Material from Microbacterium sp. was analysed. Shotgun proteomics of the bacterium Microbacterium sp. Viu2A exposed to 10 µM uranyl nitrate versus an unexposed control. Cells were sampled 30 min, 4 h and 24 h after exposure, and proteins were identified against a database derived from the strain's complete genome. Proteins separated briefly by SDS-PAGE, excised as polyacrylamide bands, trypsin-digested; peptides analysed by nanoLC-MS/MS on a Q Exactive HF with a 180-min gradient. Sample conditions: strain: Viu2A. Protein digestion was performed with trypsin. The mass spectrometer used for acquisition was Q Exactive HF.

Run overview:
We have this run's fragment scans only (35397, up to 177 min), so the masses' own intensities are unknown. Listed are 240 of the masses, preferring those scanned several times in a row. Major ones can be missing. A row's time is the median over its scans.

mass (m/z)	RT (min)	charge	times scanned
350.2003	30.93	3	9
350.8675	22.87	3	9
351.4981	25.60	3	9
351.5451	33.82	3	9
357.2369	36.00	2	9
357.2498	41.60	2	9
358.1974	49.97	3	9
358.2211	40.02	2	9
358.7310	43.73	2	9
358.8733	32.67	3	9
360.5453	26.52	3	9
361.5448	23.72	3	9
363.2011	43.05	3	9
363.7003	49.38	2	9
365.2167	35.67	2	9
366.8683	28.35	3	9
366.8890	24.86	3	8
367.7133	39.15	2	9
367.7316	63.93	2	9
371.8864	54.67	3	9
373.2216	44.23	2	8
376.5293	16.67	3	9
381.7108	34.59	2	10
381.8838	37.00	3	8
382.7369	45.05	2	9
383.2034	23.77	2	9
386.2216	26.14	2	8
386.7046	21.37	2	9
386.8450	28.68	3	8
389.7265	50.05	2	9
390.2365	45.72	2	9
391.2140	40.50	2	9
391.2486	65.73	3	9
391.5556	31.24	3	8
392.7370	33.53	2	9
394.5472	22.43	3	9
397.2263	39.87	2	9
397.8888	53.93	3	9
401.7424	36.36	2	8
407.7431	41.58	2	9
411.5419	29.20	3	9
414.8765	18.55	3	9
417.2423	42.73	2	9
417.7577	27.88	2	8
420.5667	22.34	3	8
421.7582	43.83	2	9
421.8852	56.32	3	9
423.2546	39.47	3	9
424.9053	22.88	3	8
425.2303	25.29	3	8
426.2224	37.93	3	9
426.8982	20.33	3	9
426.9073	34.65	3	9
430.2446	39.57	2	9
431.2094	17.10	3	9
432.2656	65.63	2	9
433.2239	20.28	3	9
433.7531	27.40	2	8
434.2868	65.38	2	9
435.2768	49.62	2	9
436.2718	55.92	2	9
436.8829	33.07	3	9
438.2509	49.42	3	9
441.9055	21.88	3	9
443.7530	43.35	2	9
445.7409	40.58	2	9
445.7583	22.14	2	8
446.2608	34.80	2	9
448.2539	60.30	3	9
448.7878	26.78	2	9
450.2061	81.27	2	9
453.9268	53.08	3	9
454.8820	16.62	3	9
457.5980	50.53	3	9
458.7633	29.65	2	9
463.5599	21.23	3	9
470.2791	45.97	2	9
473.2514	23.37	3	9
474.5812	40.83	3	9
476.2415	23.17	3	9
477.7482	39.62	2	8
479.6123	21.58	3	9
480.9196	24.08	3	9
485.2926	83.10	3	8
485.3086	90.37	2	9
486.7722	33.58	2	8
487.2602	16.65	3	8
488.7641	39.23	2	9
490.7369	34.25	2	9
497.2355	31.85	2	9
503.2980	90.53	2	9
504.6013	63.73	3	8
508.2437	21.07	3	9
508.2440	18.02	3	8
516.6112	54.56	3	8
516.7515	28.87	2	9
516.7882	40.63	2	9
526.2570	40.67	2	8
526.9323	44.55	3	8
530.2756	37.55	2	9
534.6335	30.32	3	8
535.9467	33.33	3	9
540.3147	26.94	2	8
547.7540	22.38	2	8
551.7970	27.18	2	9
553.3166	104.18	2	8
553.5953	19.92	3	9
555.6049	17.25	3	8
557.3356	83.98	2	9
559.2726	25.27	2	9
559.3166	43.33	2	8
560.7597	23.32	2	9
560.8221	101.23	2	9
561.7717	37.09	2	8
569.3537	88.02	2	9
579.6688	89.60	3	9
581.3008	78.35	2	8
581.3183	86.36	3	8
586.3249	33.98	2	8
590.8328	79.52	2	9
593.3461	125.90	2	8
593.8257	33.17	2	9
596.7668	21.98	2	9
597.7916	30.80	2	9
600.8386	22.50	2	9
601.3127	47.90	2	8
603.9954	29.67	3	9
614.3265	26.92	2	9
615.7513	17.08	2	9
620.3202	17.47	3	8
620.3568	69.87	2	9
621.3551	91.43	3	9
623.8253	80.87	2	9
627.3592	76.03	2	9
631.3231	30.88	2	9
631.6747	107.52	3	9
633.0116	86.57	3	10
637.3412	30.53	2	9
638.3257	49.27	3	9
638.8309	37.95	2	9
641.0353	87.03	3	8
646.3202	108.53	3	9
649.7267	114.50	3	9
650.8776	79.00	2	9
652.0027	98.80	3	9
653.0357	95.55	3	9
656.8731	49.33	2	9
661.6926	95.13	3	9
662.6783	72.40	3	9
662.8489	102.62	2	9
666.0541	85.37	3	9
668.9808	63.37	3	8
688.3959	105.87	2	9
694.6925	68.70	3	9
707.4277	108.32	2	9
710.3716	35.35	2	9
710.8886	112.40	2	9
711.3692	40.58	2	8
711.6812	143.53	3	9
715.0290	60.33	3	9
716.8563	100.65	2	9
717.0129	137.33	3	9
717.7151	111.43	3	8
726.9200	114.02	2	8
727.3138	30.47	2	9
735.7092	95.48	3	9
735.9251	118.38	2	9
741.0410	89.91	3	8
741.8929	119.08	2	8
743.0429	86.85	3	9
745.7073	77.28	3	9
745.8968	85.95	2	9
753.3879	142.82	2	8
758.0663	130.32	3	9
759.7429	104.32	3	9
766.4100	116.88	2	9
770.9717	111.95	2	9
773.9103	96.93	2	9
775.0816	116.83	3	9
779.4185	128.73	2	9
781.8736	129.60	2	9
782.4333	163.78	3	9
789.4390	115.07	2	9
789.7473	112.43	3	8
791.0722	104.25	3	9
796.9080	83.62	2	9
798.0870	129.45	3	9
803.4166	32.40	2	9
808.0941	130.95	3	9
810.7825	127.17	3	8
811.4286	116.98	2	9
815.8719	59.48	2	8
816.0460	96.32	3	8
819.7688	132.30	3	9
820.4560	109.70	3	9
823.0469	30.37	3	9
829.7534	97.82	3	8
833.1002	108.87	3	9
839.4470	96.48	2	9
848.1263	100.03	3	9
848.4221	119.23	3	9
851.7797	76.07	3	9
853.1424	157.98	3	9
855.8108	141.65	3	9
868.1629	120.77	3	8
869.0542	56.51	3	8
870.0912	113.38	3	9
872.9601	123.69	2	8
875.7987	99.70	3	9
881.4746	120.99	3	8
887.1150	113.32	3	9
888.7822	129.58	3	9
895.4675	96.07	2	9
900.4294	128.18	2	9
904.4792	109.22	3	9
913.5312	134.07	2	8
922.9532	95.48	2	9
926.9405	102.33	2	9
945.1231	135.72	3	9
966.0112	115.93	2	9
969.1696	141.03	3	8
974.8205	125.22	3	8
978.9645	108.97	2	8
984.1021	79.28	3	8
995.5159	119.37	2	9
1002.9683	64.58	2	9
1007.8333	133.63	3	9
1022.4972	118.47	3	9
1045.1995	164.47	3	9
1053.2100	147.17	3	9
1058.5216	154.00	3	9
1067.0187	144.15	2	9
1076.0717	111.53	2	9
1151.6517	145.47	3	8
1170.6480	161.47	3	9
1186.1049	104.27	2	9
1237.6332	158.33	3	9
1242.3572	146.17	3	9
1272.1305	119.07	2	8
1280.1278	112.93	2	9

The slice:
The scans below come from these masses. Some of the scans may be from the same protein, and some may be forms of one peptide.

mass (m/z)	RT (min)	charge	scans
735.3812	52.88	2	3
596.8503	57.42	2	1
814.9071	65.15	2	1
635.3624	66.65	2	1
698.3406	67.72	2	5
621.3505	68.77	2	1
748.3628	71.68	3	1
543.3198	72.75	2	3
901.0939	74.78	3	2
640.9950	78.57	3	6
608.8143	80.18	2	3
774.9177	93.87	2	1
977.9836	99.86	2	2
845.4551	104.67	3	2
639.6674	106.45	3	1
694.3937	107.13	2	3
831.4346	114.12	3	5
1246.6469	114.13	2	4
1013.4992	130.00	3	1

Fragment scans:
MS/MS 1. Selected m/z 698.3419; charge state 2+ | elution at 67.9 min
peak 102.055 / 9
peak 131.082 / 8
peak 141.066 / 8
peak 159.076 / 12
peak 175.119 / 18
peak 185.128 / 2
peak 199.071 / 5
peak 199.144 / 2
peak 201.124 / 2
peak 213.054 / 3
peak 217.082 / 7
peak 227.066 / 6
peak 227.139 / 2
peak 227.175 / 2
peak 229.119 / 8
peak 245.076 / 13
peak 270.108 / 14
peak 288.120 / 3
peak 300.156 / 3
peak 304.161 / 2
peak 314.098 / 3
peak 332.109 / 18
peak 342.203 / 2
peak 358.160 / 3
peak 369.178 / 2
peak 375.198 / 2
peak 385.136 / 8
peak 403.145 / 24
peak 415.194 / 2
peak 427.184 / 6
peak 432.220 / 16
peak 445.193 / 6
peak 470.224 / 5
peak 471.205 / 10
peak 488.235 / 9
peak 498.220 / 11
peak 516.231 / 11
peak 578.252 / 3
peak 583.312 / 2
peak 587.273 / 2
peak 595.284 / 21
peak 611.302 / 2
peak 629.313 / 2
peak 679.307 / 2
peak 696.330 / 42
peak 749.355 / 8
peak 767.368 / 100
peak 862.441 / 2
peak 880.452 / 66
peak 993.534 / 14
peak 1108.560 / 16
Fragment annotation: 175.119 = y1, 304.161 = y2, 375.198 = y3, 432.220 = y4, 595.284 = y5, 696.330 = y6, 767.368 = y7, 880.452 = y8, 993.534 = y9, 1108.560 = y10, 159.076 = b2, 288.120 = b3, 403.145 = b4, 516.231 = b5, 629.313 = b6, 415.194 = y4-17, 578.252 = y5-17, 679.307 = y6-17, 749.355 = y7-18, 862.441 = y8-18, 141.066 = b2-18, 270.108 = b3-18, 385.136 = b4-18, 498.220 = b5-18, 611.302 = b6-18, 131.082 = a2, 488.235 = a5, 185.128 = internal LA, 199.071 = internal SE-18, 201.124 = internal DL-28, 217.082 = internal SE, 227.066 = internal ED-18, 227.175 = internal LL, 229.119 = internal DL, 245.076 = internal ED, 314.098 = internal SED-18, 332.109 = internal SED, 342.203 = internal DLL, 358.160 = internal EDL, 445.193 = internal SEDL, 102.055 = imm(E)
Suggested sequence: ASEDLLATYGAER
Conf.: 99%
Not ruled out: none
Source protein: 3-hydroxybenzoate 4-monooxygenase (F6W70_14600, A0AAD3ZYF2, Microbacterium maritypicum)

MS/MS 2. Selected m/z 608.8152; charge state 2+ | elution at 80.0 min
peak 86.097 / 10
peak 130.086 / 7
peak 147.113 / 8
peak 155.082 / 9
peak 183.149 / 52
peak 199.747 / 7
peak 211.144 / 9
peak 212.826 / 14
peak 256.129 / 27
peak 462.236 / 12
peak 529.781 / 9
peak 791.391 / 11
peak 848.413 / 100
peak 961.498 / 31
Fragment annotation: 147.113 = y1, 462.236 = y3, 791.391 = y6, 848.413 = y7, 961.498 = y8, 529.781 = y9^2+, 256.129 = b3, 130.086 = y1-17, 155.082 = internal GP, 183.149 = internal PL-28, 211.144 = internal PL, 86.097 = imm(L/I)
Suggested sequence: TGPLGLTDWEK
Conf.: 99%
Not ruled out: none
Source protein: 3-hydroxybenzoate 4-monooxygenase (F6W70_14600, A0AAD3ZYF2, Microbacterium maritypicum)

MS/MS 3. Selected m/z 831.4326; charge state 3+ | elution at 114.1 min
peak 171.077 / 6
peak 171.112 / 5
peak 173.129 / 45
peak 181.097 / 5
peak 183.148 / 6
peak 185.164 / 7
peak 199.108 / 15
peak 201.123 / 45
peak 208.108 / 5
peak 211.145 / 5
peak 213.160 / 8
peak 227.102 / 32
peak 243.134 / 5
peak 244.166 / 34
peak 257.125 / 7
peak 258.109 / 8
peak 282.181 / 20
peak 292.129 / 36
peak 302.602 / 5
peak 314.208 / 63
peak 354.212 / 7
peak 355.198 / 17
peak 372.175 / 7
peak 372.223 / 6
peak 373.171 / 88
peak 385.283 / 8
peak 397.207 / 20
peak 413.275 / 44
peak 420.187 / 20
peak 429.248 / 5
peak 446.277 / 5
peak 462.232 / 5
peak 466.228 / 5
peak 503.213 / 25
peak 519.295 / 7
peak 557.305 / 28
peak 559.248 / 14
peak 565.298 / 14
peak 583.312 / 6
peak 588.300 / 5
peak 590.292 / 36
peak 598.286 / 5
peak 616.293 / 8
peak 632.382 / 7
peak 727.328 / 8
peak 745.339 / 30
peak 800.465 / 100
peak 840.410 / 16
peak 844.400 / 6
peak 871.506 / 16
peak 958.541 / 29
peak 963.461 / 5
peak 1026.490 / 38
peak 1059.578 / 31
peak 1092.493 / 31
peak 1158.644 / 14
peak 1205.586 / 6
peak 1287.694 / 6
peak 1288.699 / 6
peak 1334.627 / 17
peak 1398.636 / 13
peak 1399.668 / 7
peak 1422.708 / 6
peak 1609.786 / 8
Fragment annotation: 244.166 = y2, 372.223 = y3, 519.295 = y4, 632.382 = y5, 800.465 = y7, 871.506 = y8, 958.541 = y9, 1059.578 = y10, 1158.644 = y11, 1287.694 = y12, 171.112 = b2, 462.232 = b4, 590.292 = b5, 963.461 = b8, 1092.493 = b9, 1205.586 = b10, 1334.627 = b11, 354.212 = y3-18, 355.198 = y3-17, 282.181 = internal PAL, 372.175 = internal EEI, 420.187 = internal YQQ, 429.248 = internal PALF, 503.213 = internal PFEE, 557.305 = internal PALFQ, 616.293 = internal PFEEI, 745.339 = internal PFEEIE, 1288.699 = y12 13C
Suggested sequence: AVYQQPFEEIEVTSAPALFQPK
Conf.: 99%
Not ruled out: none
Source protein: 3-hydroxybenzoate 4-monooxygenase (F6W70_14600, A0AAD3ZYF2, Microbacterium maritypicum)
Probably mixed in: SILVVPLGESVPDEQKEIWPEQ/3 at m/z 831.44, with 201.123 = b2, 314.208 = b3, 373.171 = y3, 413.275 = b4, 559.248 = y4

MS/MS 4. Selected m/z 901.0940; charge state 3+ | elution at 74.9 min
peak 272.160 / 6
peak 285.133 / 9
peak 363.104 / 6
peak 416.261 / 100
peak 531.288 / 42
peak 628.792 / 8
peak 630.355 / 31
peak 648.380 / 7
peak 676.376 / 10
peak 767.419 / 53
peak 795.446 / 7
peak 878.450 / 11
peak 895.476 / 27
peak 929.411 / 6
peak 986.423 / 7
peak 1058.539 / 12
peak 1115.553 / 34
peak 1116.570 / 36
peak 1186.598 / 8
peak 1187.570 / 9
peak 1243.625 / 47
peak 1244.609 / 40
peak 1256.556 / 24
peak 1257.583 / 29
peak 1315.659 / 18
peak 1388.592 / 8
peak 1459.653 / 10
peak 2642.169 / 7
Fragment annotation: 416.261 = y4, 531.288 = y5, 630.355 = y6, 767.419 = y7, 895.476 = y8, 1058.539 = y9, 1115.553 = y10, 1186.598 = y11, 1243.625 = y12, 272.160 = b3, 676.376 = b7, 1256.556 = b12, 628.792 = b12^2+, 878.450 = y8-17, 648.380 = a7, 285.133 = internal HF
Suggested sequence: TAVGPIHFAC(+57.02)SDMAGAGYQHVDGAIR
Conf.: 90%
Not ruled out: none
Source protein: FAD-dependent oxidoreductase (NMQ05_14310, A0ACD4B479, Microbacterium maritypicum)

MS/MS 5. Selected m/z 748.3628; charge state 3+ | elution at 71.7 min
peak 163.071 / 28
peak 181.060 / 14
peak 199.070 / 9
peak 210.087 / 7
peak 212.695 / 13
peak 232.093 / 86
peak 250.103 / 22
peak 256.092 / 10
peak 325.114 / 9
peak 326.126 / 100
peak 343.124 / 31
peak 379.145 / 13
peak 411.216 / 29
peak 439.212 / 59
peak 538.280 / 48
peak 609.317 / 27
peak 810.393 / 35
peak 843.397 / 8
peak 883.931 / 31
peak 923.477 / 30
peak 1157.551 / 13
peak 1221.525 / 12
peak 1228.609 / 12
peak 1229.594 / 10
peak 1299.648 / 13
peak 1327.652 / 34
Fragment annotation: 163.071 = y2, 250.103 = y3, 379.145 = y4, 1221.525 = y13, 326.126 = b3, 439.212 = b4, 538.280 = b5, 609.317 = b6, 810.393 = b8, 923.477 = b9, 232.093 = y3-18, 411.216 = a4
Suggested sequence: MGHLVASNIVDASRDAGAVESGS
Conf.: 90%
Not ruled out: none
Source protein: FAD-dependent oxidoreductase (NMQ05_14310, A0ACD4B479, Microbacterium maritypicum)

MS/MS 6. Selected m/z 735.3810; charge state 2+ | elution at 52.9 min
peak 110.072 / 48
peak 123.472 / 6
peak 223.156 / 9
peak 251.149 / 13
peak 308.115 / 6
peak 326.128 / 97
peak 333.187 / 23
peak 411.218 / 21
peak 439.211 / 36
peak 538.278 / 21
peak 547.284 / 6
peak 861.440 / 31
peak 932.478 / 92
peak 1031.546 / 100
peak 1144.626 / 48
Against scan 5, this peptide measures about 773.32 Da lighter. Recurring here: scan 5's b3, b4 and b5.
Fragment annotation: 333.187 = y3, 547.284 = y5, 861.440 = y8, 932.478 = y9, 1031.546 = y10, 1144.626 = y11, 326.128 = b3, 439.211 = b4, 538.278 = b5, 308.115 = b3-18, 411.218 = a4, 223.156 = internal HL-28, 251.149 = internal HL, 110.072 = imm(H)
Suggested sequence: MGHLVASNIVDASR
Conf.: 90%
Not ruled out: none
Source protein: FAD-dependent oxidoreductase (NMQ05_14310, A0ACD4B479, Microbacterium maritypicum)

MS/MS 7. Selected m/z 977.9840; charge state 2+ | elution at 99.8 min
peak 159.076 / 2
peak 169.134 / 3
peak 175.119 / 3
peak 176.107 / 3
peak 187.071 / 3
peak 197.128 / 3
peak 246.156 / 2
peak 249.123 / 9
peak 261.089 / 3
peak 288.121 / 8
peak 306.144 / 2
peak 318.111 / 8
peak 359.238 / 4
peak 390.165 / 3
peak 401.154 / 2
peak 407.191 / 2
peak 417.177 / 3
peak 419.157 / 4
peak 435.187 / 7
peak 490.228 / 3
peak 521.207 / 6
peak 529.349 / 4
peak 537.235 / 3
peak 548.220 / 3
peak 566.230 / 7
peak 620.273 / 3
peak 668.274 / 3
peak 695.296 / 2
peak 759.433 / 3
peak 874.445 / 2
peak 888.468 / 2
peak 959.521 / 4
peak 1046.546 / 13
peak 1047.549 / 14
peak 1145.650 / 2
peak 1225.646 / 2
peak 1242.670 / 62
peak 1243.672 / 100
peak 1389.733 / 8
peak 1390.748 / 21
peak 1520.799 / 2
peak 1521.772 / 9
Fragment annotation: 175.119 = y1, 246.156 = y2, 359.238 = y3, 529.349 = y5, 759.433 = y7, 888.468 = y8, 959.521 = y9, 1046.546 = y10, 1242.670 = y12, 1389.733 = y13, 249.123 = b2, 306.144 = b3, 435.187 = b4, 566.230 = b5, 1225.646 = y12-17, 417.177 = b4-18, 548.220 = b5-18, 695.296 = b6-18, 407.191 = a4, 159.076 = internal TG, 169.134 = internal PV-28, 187.071 = internal GE, 197.128 = internal PV, 261.089 = internal EM, 318.111 = internal GEM, 419.157 = internal TGEM, 1047.549 = y10 13C
Suggested sequence: FTGEMFPVSAETEAVIAR
Conf.: 99%
Not ruled out: none
Source protein: FAD-dependent oxidoreductase (NMQ05_14310, A0ACD4B479, Microbacterium maritypicum)

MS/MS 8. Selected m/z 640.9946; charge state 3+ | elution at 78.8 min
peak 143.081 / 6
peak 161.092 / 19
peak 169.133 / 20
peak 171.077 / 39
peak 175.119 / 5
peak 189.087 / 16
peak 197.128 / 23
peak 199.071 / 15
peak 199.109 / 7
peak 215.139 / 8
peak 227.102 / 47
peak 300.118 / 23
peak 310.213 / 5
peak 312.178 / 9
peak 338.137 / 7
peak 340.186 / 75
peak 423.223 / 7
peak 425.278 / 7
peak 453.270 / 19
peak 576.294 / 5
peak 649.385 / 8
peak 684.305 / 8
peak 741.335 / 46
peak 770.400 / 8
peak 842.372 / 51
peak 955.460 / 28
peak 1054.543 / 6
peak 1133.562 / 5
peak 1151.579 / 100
Fragment annotation: 175.119 = y1, 312.178 = y2, 684.305 = y6, 741.335 = y7, 842.372 = y8, 955.460 = y9, 1054.543 = y10, 1151.579 = y11, 576.294 = y11^2+, 189.087 = b2, 770.400 = b7, 1133.562 = y11-18, 171.077 = b2-18, 300.118 = b3-18, 161.092 = a2, 169.133 = internal PV-28, 197.128 = internal PV, 199.109 = internal EP-28, 215.139 = internal LT, 227.102 = internal EP, 310.213 = internal LPV, 340.186 = internal PEL, 453.270 = internal PELL
Suggested sequence: TSEPELLPVLTGGGEEHR
Conf.: 99%
Not ruled out: none
Source protein: ABC transporter ATP-binding protein (F6W70_09615, A0AAD4A036, Microbacterium maritypicum)

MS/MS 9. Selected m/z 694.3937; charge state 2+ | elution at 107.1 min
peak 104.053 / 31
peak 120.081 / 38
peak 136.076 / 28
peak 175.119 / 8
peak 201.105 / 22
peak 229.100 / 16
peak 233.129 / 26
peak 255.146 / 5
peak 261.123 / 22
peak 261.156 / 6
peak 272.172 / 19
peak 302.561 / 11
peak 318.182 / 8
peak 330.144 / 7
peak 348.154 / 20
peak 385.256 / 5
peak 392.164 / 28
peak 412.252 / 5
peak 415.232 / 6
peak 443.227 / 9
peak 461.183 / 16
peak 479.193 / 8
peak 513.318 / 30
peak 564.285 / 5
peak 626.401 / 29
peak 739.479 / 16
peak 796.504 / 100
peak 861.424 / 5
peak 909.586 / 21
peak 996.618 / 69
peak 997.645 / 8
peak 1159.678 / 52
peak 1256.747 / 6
Fragment annotation: 175.119 = y1, 272.172 = y2, 385.256 = y3, 513.318 = y5, 626.401 = y6, 739.479 = y7, 796.504 = y8, 909.586 = y9, 996.618 = y10, 1159.678 = y11, 1256.747 = y12, 229.100 = b2, 392.164 = b3, 479.193 = b4, 255.146 = y2-17, 461.183 = b4-18, 201.105 = a2, 233.129 = internal PY-28, 261.123 = internal PY, 330.144 = internal PYS-18, 348.154 = internal PYS, 104.053 = imm(M), 136.076 = imm(Y)
Suggested sequence: MPYSIGLLGAIPR
Conf.: 99%
Not ruled out: none
Source protein: ABC transporter ATP-binding protein (F6W70_09615, A0AAD4A036, Microbacterium maritypicum)

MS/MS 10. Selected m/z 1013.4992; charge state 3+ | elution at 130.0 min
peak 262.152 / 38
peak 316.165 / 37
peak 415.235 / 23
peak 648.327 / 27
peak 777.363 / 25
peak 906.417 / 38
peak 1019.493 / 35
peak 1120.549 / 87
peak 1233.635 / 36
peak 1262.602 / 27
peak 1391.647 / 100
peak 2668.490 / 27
Fragment annotation: 262.152 = y2, 648.327 = y6, 906.417 = y8, 1019.493 = y9, 1120.549 = y10, 1233.635 = y11, 1262.602 = b12, 1391.647 = b13, 316.165 = internal PFA, 415.235 = internal PFAV
Suggested sequence: SDVADFVGRDTVEPFAVLTLEESVAESR
Conf.: 85%
Not ruled out: none

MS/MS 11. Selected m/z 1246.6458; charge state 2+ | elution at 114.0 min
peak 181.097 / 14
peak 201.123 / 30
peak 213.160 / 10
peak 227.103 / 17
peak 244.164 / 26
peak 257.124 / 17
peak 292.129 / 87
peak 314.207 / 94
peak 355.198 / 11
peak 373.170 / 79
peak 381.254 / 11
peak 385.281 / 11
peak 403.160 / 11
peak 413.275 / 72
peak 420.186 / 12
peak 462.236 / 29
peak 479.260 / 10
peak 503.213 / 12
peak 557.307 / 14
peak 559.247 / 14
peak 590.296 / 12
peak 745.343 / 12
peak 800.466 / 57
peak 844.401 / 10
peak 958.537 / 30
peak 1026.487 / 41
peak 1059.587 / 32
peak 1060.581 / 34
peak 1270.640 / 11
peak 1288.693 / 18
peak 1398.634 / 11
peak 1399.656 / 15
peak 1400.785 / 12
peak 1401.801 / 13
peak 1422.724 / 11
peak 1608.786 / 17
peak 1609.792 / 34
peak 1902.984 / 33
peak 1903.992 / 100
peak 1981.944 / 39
The same neutral mass as scan 3, at another charge and at about the same time. Shared peaks include scan 3's b4, b5, y2, y7, y9 and y10.
Fragment annotation: 244.164 = y2, 800.466 = y7, 958.537 = y9, 1059.587 = y10, 1400.785 = y13, 1902.984 = y17, 462.236 = b4, 590.296 = b5, 355.198 = y3-17, 420.186 = internal YQQ, 503.213 = internal PFEE, 557.307 = internal PALFQ, 745.343 = internal PFEEIE, 1060.581 = y10 13C
Suggested sequence: AVYQQPFEEIEVTSAPALFQPK
Conf.: 90%
Not ruled out: none
Source protein: 3-hydroxybenzoate 4-monooxygenase (F6W70_14600, A0AAD3ZYF2, Microbacterium maritypicum)

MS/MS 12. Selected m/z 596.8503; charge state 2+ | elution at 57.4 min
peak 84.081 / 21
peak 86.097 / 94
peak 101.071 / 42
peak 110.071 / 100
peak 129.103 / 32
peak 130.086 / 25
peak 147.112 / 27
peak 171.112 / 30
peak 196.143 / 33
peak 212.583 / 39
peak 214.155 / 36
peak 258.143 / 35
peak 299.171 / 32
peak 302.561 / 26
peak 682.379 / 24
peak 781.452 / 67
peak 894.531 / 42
Fragment annotation: 147.112 = y1, 682.379 = y6, 781.452 = y7, 894.531 = y8, 171.112 = b2, 299.171 = b3, 129.103 = y1-18, 130.086 = y1-17, 84.081 = imm(K-17), 86.097 = imm(L/I), 101.071 = imm(Q)
Suggested sequence: VAQIVTYGTIK
Conf.: 99%
Not ruled out: none
Source protein: DNA polymerase III subunit alpha (MLI01_10690, A0A4Y4B7F9, Microbacterium maritypicum)

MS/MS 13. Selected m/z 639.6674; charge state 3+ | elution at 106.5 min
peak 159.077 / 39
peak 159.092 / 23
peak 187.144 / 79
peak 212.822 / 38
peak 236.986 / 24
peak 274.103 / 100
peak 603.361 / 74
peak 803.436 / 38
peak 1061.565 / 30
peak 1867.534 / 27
Fragment annotation: 603.361 = y5, 803.436 = y7, 159.077 = b2, 274.103 = b3, 159.092 = imm(W)
Suggested sequence: TGDALAAWAEKAEPLFAR
Conf.: 60%
Not ruled out: none
Source protein: 3-hydroxybenzoate 4-monooxygenase (F6W70_14600, A0AAD3ZYF2, Microbacterium maritypicum), if the peptide is right

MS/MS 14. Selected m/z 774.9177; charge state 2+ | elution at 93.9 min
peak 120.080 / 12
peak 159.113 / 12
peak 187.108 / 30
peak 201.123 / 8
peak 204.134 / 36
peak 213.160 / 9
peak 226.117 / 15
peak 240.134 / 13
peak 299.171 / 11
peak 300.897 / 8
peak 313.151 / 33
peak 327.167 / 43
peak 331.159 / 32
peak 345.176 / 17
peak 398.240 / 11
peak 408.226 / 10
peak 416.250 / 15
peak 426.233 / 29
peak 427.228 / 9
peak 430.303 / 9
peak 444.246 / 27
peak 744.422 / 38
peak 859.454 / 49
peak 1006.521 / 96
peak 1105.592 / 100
Fragment annotation: 204.134 = y2, 430.303 = y4, 744.422 = y7, 859.454 = y8, 1006.521 = y9, 1105.592 = y10, 187.108 = b2, 331.159 = b4, 444.246 = b5, 226.117 = b3-18, 313.151 = b4-18, 426.233 = b5-18, 159.113 = a2, 416.250 = a5, 201.123 = internal SI, 213.160 = internal IV, 345.176 = internal SGSI, 120.080 = imm(F)
Suggested sequence: VSGSIVFDGQELLGK
Conf.: 99%
Not ruled out: none
Source protein: ABC transporter ATP-binding protein (F6W70_09615, A0AAD4A036, Microbacterium maritypicum)

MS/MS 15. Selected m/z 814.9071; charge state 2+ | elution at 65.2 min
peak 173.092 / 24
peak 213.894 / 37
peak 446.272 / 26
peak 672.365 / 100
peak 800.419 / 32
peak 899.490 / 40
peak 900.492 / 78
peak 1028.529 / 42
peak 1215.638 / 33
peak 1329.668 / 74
Fragment annotation: 446.272 = y4, 672.365 = y6, 800.419 = y7, 899.490 = y8, 1028.529 = y9, 173.092 = b2
Suggested sequence: TAQNWEVQPEGLTR
Conf.: 90%
Not ruled out: none
Source protein: Beta-glucosidase (F6W70_11570, A0AAD3X0G4, Microbacterium maritypicum)

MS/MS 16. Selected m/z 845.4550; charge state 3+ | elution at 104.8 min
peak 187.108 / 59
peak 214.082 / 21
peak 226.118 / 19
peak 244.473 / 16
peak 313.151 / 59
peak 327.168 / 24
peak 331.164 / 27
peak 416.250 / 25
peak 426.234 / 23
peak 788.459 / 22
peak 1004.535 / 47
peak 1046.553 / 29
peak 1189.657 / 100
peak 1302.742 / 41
Compared with scan 14, this peptide measures about 985.52 Da heavier. Recurring here: that scan's b2 and b4. Shifted by that mass: that scan's y2 to 1189.657 (y11 here).
Fragment annotation: 788.459 = y7, 1004.535 = y9, 1189.657 = y11, 1302.742 = y12, 187.108 = b2, 331.164 = b4, 226.118 = b3-18, 313.151 = b4-18, 426.234 = b5-18
Suggested sequence: VSGSIVFDGQELLGKTDAQLSTIR
Conf.: 90%
Not ruled out: none
Source protein: ABC transporter ATP-binding protein (F6W70_09615, A0AAD4A036, Microbacterium maritypicum)

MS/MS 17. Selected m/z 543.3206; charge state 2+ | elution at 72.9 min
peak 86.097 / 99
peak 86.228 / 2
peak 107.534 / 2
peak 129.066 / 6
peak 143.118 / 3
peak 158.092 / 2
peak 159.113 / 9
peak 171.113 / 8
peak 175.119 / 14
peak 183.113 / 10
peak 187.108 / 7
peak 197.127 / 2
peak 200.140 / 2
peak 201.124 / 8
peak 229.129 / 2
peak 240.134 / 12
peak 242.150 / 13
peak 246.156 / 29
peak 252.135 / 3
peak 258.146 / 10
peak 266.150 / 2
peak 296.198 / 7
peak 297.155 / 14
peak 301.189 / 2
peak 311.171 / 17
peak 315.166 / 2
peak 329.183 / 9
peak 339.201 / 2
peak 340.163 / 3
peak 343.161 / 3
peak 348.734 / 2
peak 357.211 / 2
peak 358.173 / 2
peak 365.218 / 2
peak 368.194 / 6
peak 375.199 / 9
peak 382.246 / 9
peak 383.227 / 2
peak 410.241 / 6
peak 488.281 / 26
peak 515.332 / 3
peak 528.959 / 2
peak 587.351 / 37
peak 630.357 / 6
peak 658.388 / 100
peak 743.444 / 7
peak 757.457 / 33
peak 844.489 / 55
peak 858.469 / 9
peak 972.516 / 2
Fragment annotation: 175.119 = y1, 246.156 = y2, 375.199 = y3, 488.281 = y4, 587.351 = y5, 658.388 = y6, 757.457 = y7, 844.489 = y8, 129.066 = b2, 242.150 = b3, 329.183 = b4, 158.092 = y1-17, 229.129 = y2-17, 358.173 = y3-17, 311.171 = b4-18, 410.241 = b5-18, 301.189 = a4, 143.118 = internal GL-28, 159.113 = internal SV-28, 171.113 = internal GL, 183.113 = internal LS-18, 187.108 = internal SV, 201.124 = internal LS, 240.134 = internal GLS-18, 258.146 = internal GLS, 357.211 = internal GLSV, 86.097 = imm(L/I)
Suggested sequence: AGLSVAVLEAR
Conf.: 99%
Not ruled out: none
Source protein: FAD-dependent oxidoreductase (NMQ05_14310, A0ACD4B479, Microbacterium maritypicum)

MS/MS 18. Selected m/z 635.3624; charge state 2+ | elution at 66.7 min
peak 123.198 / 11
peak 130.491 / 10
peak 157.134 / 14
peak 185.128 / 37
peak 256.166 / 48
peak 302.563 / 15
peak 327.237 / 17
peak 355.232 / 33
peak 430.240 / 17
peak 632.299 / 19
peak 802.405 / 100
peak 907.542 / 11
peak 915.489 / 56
Fragment annotation: 430.240 = y4, 632.299 = y6, 802.405 = y8, 915.489 = y9, 185.128 = b2, 256.166 = b3, 355.232 = b4, 157.134 = a2, 327.237 = a4
Suggested sequence: IAAVLGISDSAPR
Conf.: 99%
Not ruled out: none
Source protein: AAA family ATPase (MLI01_05910, A0A4Y4B258, Microbacterium maritypicum)

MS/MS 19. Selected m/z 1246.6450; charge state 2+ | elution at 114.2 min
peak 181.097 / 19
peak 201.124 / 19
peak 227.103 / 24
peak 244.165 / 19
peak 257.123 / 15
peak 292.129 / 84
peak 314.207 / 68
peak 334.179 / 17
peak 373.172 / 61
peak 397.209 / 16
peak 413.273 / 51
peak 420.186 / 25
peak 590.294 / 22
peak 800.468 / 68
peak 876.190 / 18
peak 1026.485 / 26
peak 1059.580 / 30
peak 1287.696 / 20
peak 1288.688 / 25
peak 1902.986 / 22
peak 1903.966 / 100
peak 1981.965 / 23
The same neutral mass as scan 3, at another charge and at about the same time. Shared peaks include scan 3's b5, y2, y7, y10 and y12.
Fragment annotation: 244.165 = y2, 800.468 = y7, 1059.580 = y10, 1287.696 = y12, 1902.986 = y17, 334.179 = b3, 590.294 = b5, 420.186 = internal YQQ, 1288.688 = y12 13C
Suggested sequence: AVYQQPFEEIEVTSAPALFQPK
Conf.: 90%
Not ruled out: none
Source protein: 3-hydroxybenzoate 4-monooxygenase (F6W70_14600, A0AAD3ZYF2, Microbacterium maritypicum)

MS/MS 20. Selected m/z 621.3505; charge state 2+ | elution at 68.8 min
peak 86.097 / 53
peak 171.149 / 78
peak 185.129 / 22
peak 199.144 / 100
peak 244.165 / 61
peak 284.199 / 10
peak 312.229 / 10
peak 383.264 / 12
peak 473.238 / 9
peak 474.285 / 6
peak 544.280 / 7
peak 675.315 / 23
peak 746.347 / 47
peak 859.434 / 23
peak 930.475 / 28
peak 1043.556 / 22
Fragment annotation: 244.165 = y2, 473.238 = y4, 544.280 = y5, 675.315 = y6, 746.347 = y7, 859.434 = y8, 930.475 = y9, 1043.556 = y10, 199.144 = b2, 312.229 = b3, 383.264 = b4, 171.149 = a2, 185.129 = internal IA, 284.199 = internal VIA, 86.097 = imm(L/I)
Suggested sequence: VVIAIAMANDPK
Conf.: 99%
Not ruled out: none
Source protein: ABC transporter ATP-binding protein (F6W70_09615, A0AAD4A036, Microbacterium maritypicum)

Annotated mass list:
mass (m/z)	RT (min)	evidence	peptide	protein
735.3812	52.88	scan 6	MGHLVASNIVDASR	FAD-dependent oxidoreductase (A0ACD4B479)
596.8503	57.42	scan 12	VAQIVTYGTIK	DNA polymerase III subunit alpha (A0A4Y4B7F9)
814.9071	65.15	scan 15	TAQNWEVQPEGLTR	Beta-glucosidase (A0AAD3X0G4)
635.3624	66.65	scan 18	IAAVLGISDSAPR	AAA family ATPase (A0A4Y4B258)
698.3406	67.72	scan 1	ASEDLLATYGAER	3-hydroxybenzoate 4-monooxygenase (A0AAD3ZYF2)
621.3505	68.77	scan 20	VVIAIAMANDPK	ABC transporter ATP-binding protein (A0AAD4A036)
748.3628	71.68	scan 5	MGHLVASNIVDASRDAGAVESGS	FAD-dependent oxidoreductase (A0ACD4B479)
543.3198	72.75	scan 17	AGLSVAVLEAR	FAD-dependent oxidoreductase (A0ACD4B479)
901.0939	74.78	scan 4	TAVGPIHFAC(+57.02)SDMAGAGYQHVDGAIR	FAD-dependent oxidoreductase (A0ACD4B479)
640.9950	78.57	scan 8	TSEPELLPVLTGGGEEHR	ABC transporter ATP-binding protein (A0AAD4A036)
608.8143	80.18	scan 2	TGPLGLTDWEK	3-hydroxybenzoate 4-monooxygenase (A0AAD3ZYF2)
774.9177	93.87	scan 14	VSGSIVFDGQELLGK	ABC transporter ATP-binding protein (A0AAD4A036)
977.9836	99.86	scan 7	FTGEMFPVSAETEAVIAR	FAD-dependent oxidoreductase (A0ACD4B479)
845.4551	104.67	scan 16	VSGSIVFDGQELLGKTDAQLSTIR	ABC transporter ATP-binding protein (A0AAD4A036)
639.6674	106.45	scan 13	TGDALAAWAEKAEPLFAR (uncertain)	3-hydroxybenzoate 4-monooxygenase (A0AAD3ZYF2), if the peptide is right
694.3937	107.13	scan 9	MPYSIGLLGAIPR	ABC transporter ATP-binding protein (A0AAD4A036)
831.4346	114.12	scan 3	AVYQQPFEEIEVTSAPALFQPK	3-hydroxybenzoate 4-monooxygenase (A0AAD3ZYF2)
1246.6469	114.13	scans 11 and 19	AVYQQPFEEIEVTSAPALFQPK	3-hydroxybenzoate 4-monooxygenase (A0AAD3ZYF2)
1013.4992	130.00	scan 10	SDVADFVGRDTVEPFAVLTLEESVAESR	-

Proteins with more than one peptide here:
- Scans 1, 2, 3, 11 and 19: 3 peptides of 3-hydroxybenzoate 4-monooxygenase (F6W70_14600, A0AAD3ZYF2, Microbacterium maritypicum). These scans cover residues 379-391 and 532-564 of its 623 residues. Scan 13 may belong here too.
- Scans 4, 5, 6, 7 and 17: 5 peptides of FAD-dependent oxidoreductase (NMQ05_14310, A0ACD4B479, Microbacterium maritypicum). These scans cover residues 27-37, 100-117 and 412-460 of its 460 residues.
- Scans 8, 9, 14, 16 and 20: 5 peptides of ABC transporter ATP-binding protein (F6W70_09615, A0AAD4A036, Microbacterium maritypicum). These scans cover residues 64-87, 162-173, 247-259 and 300-317 of its 642 residues.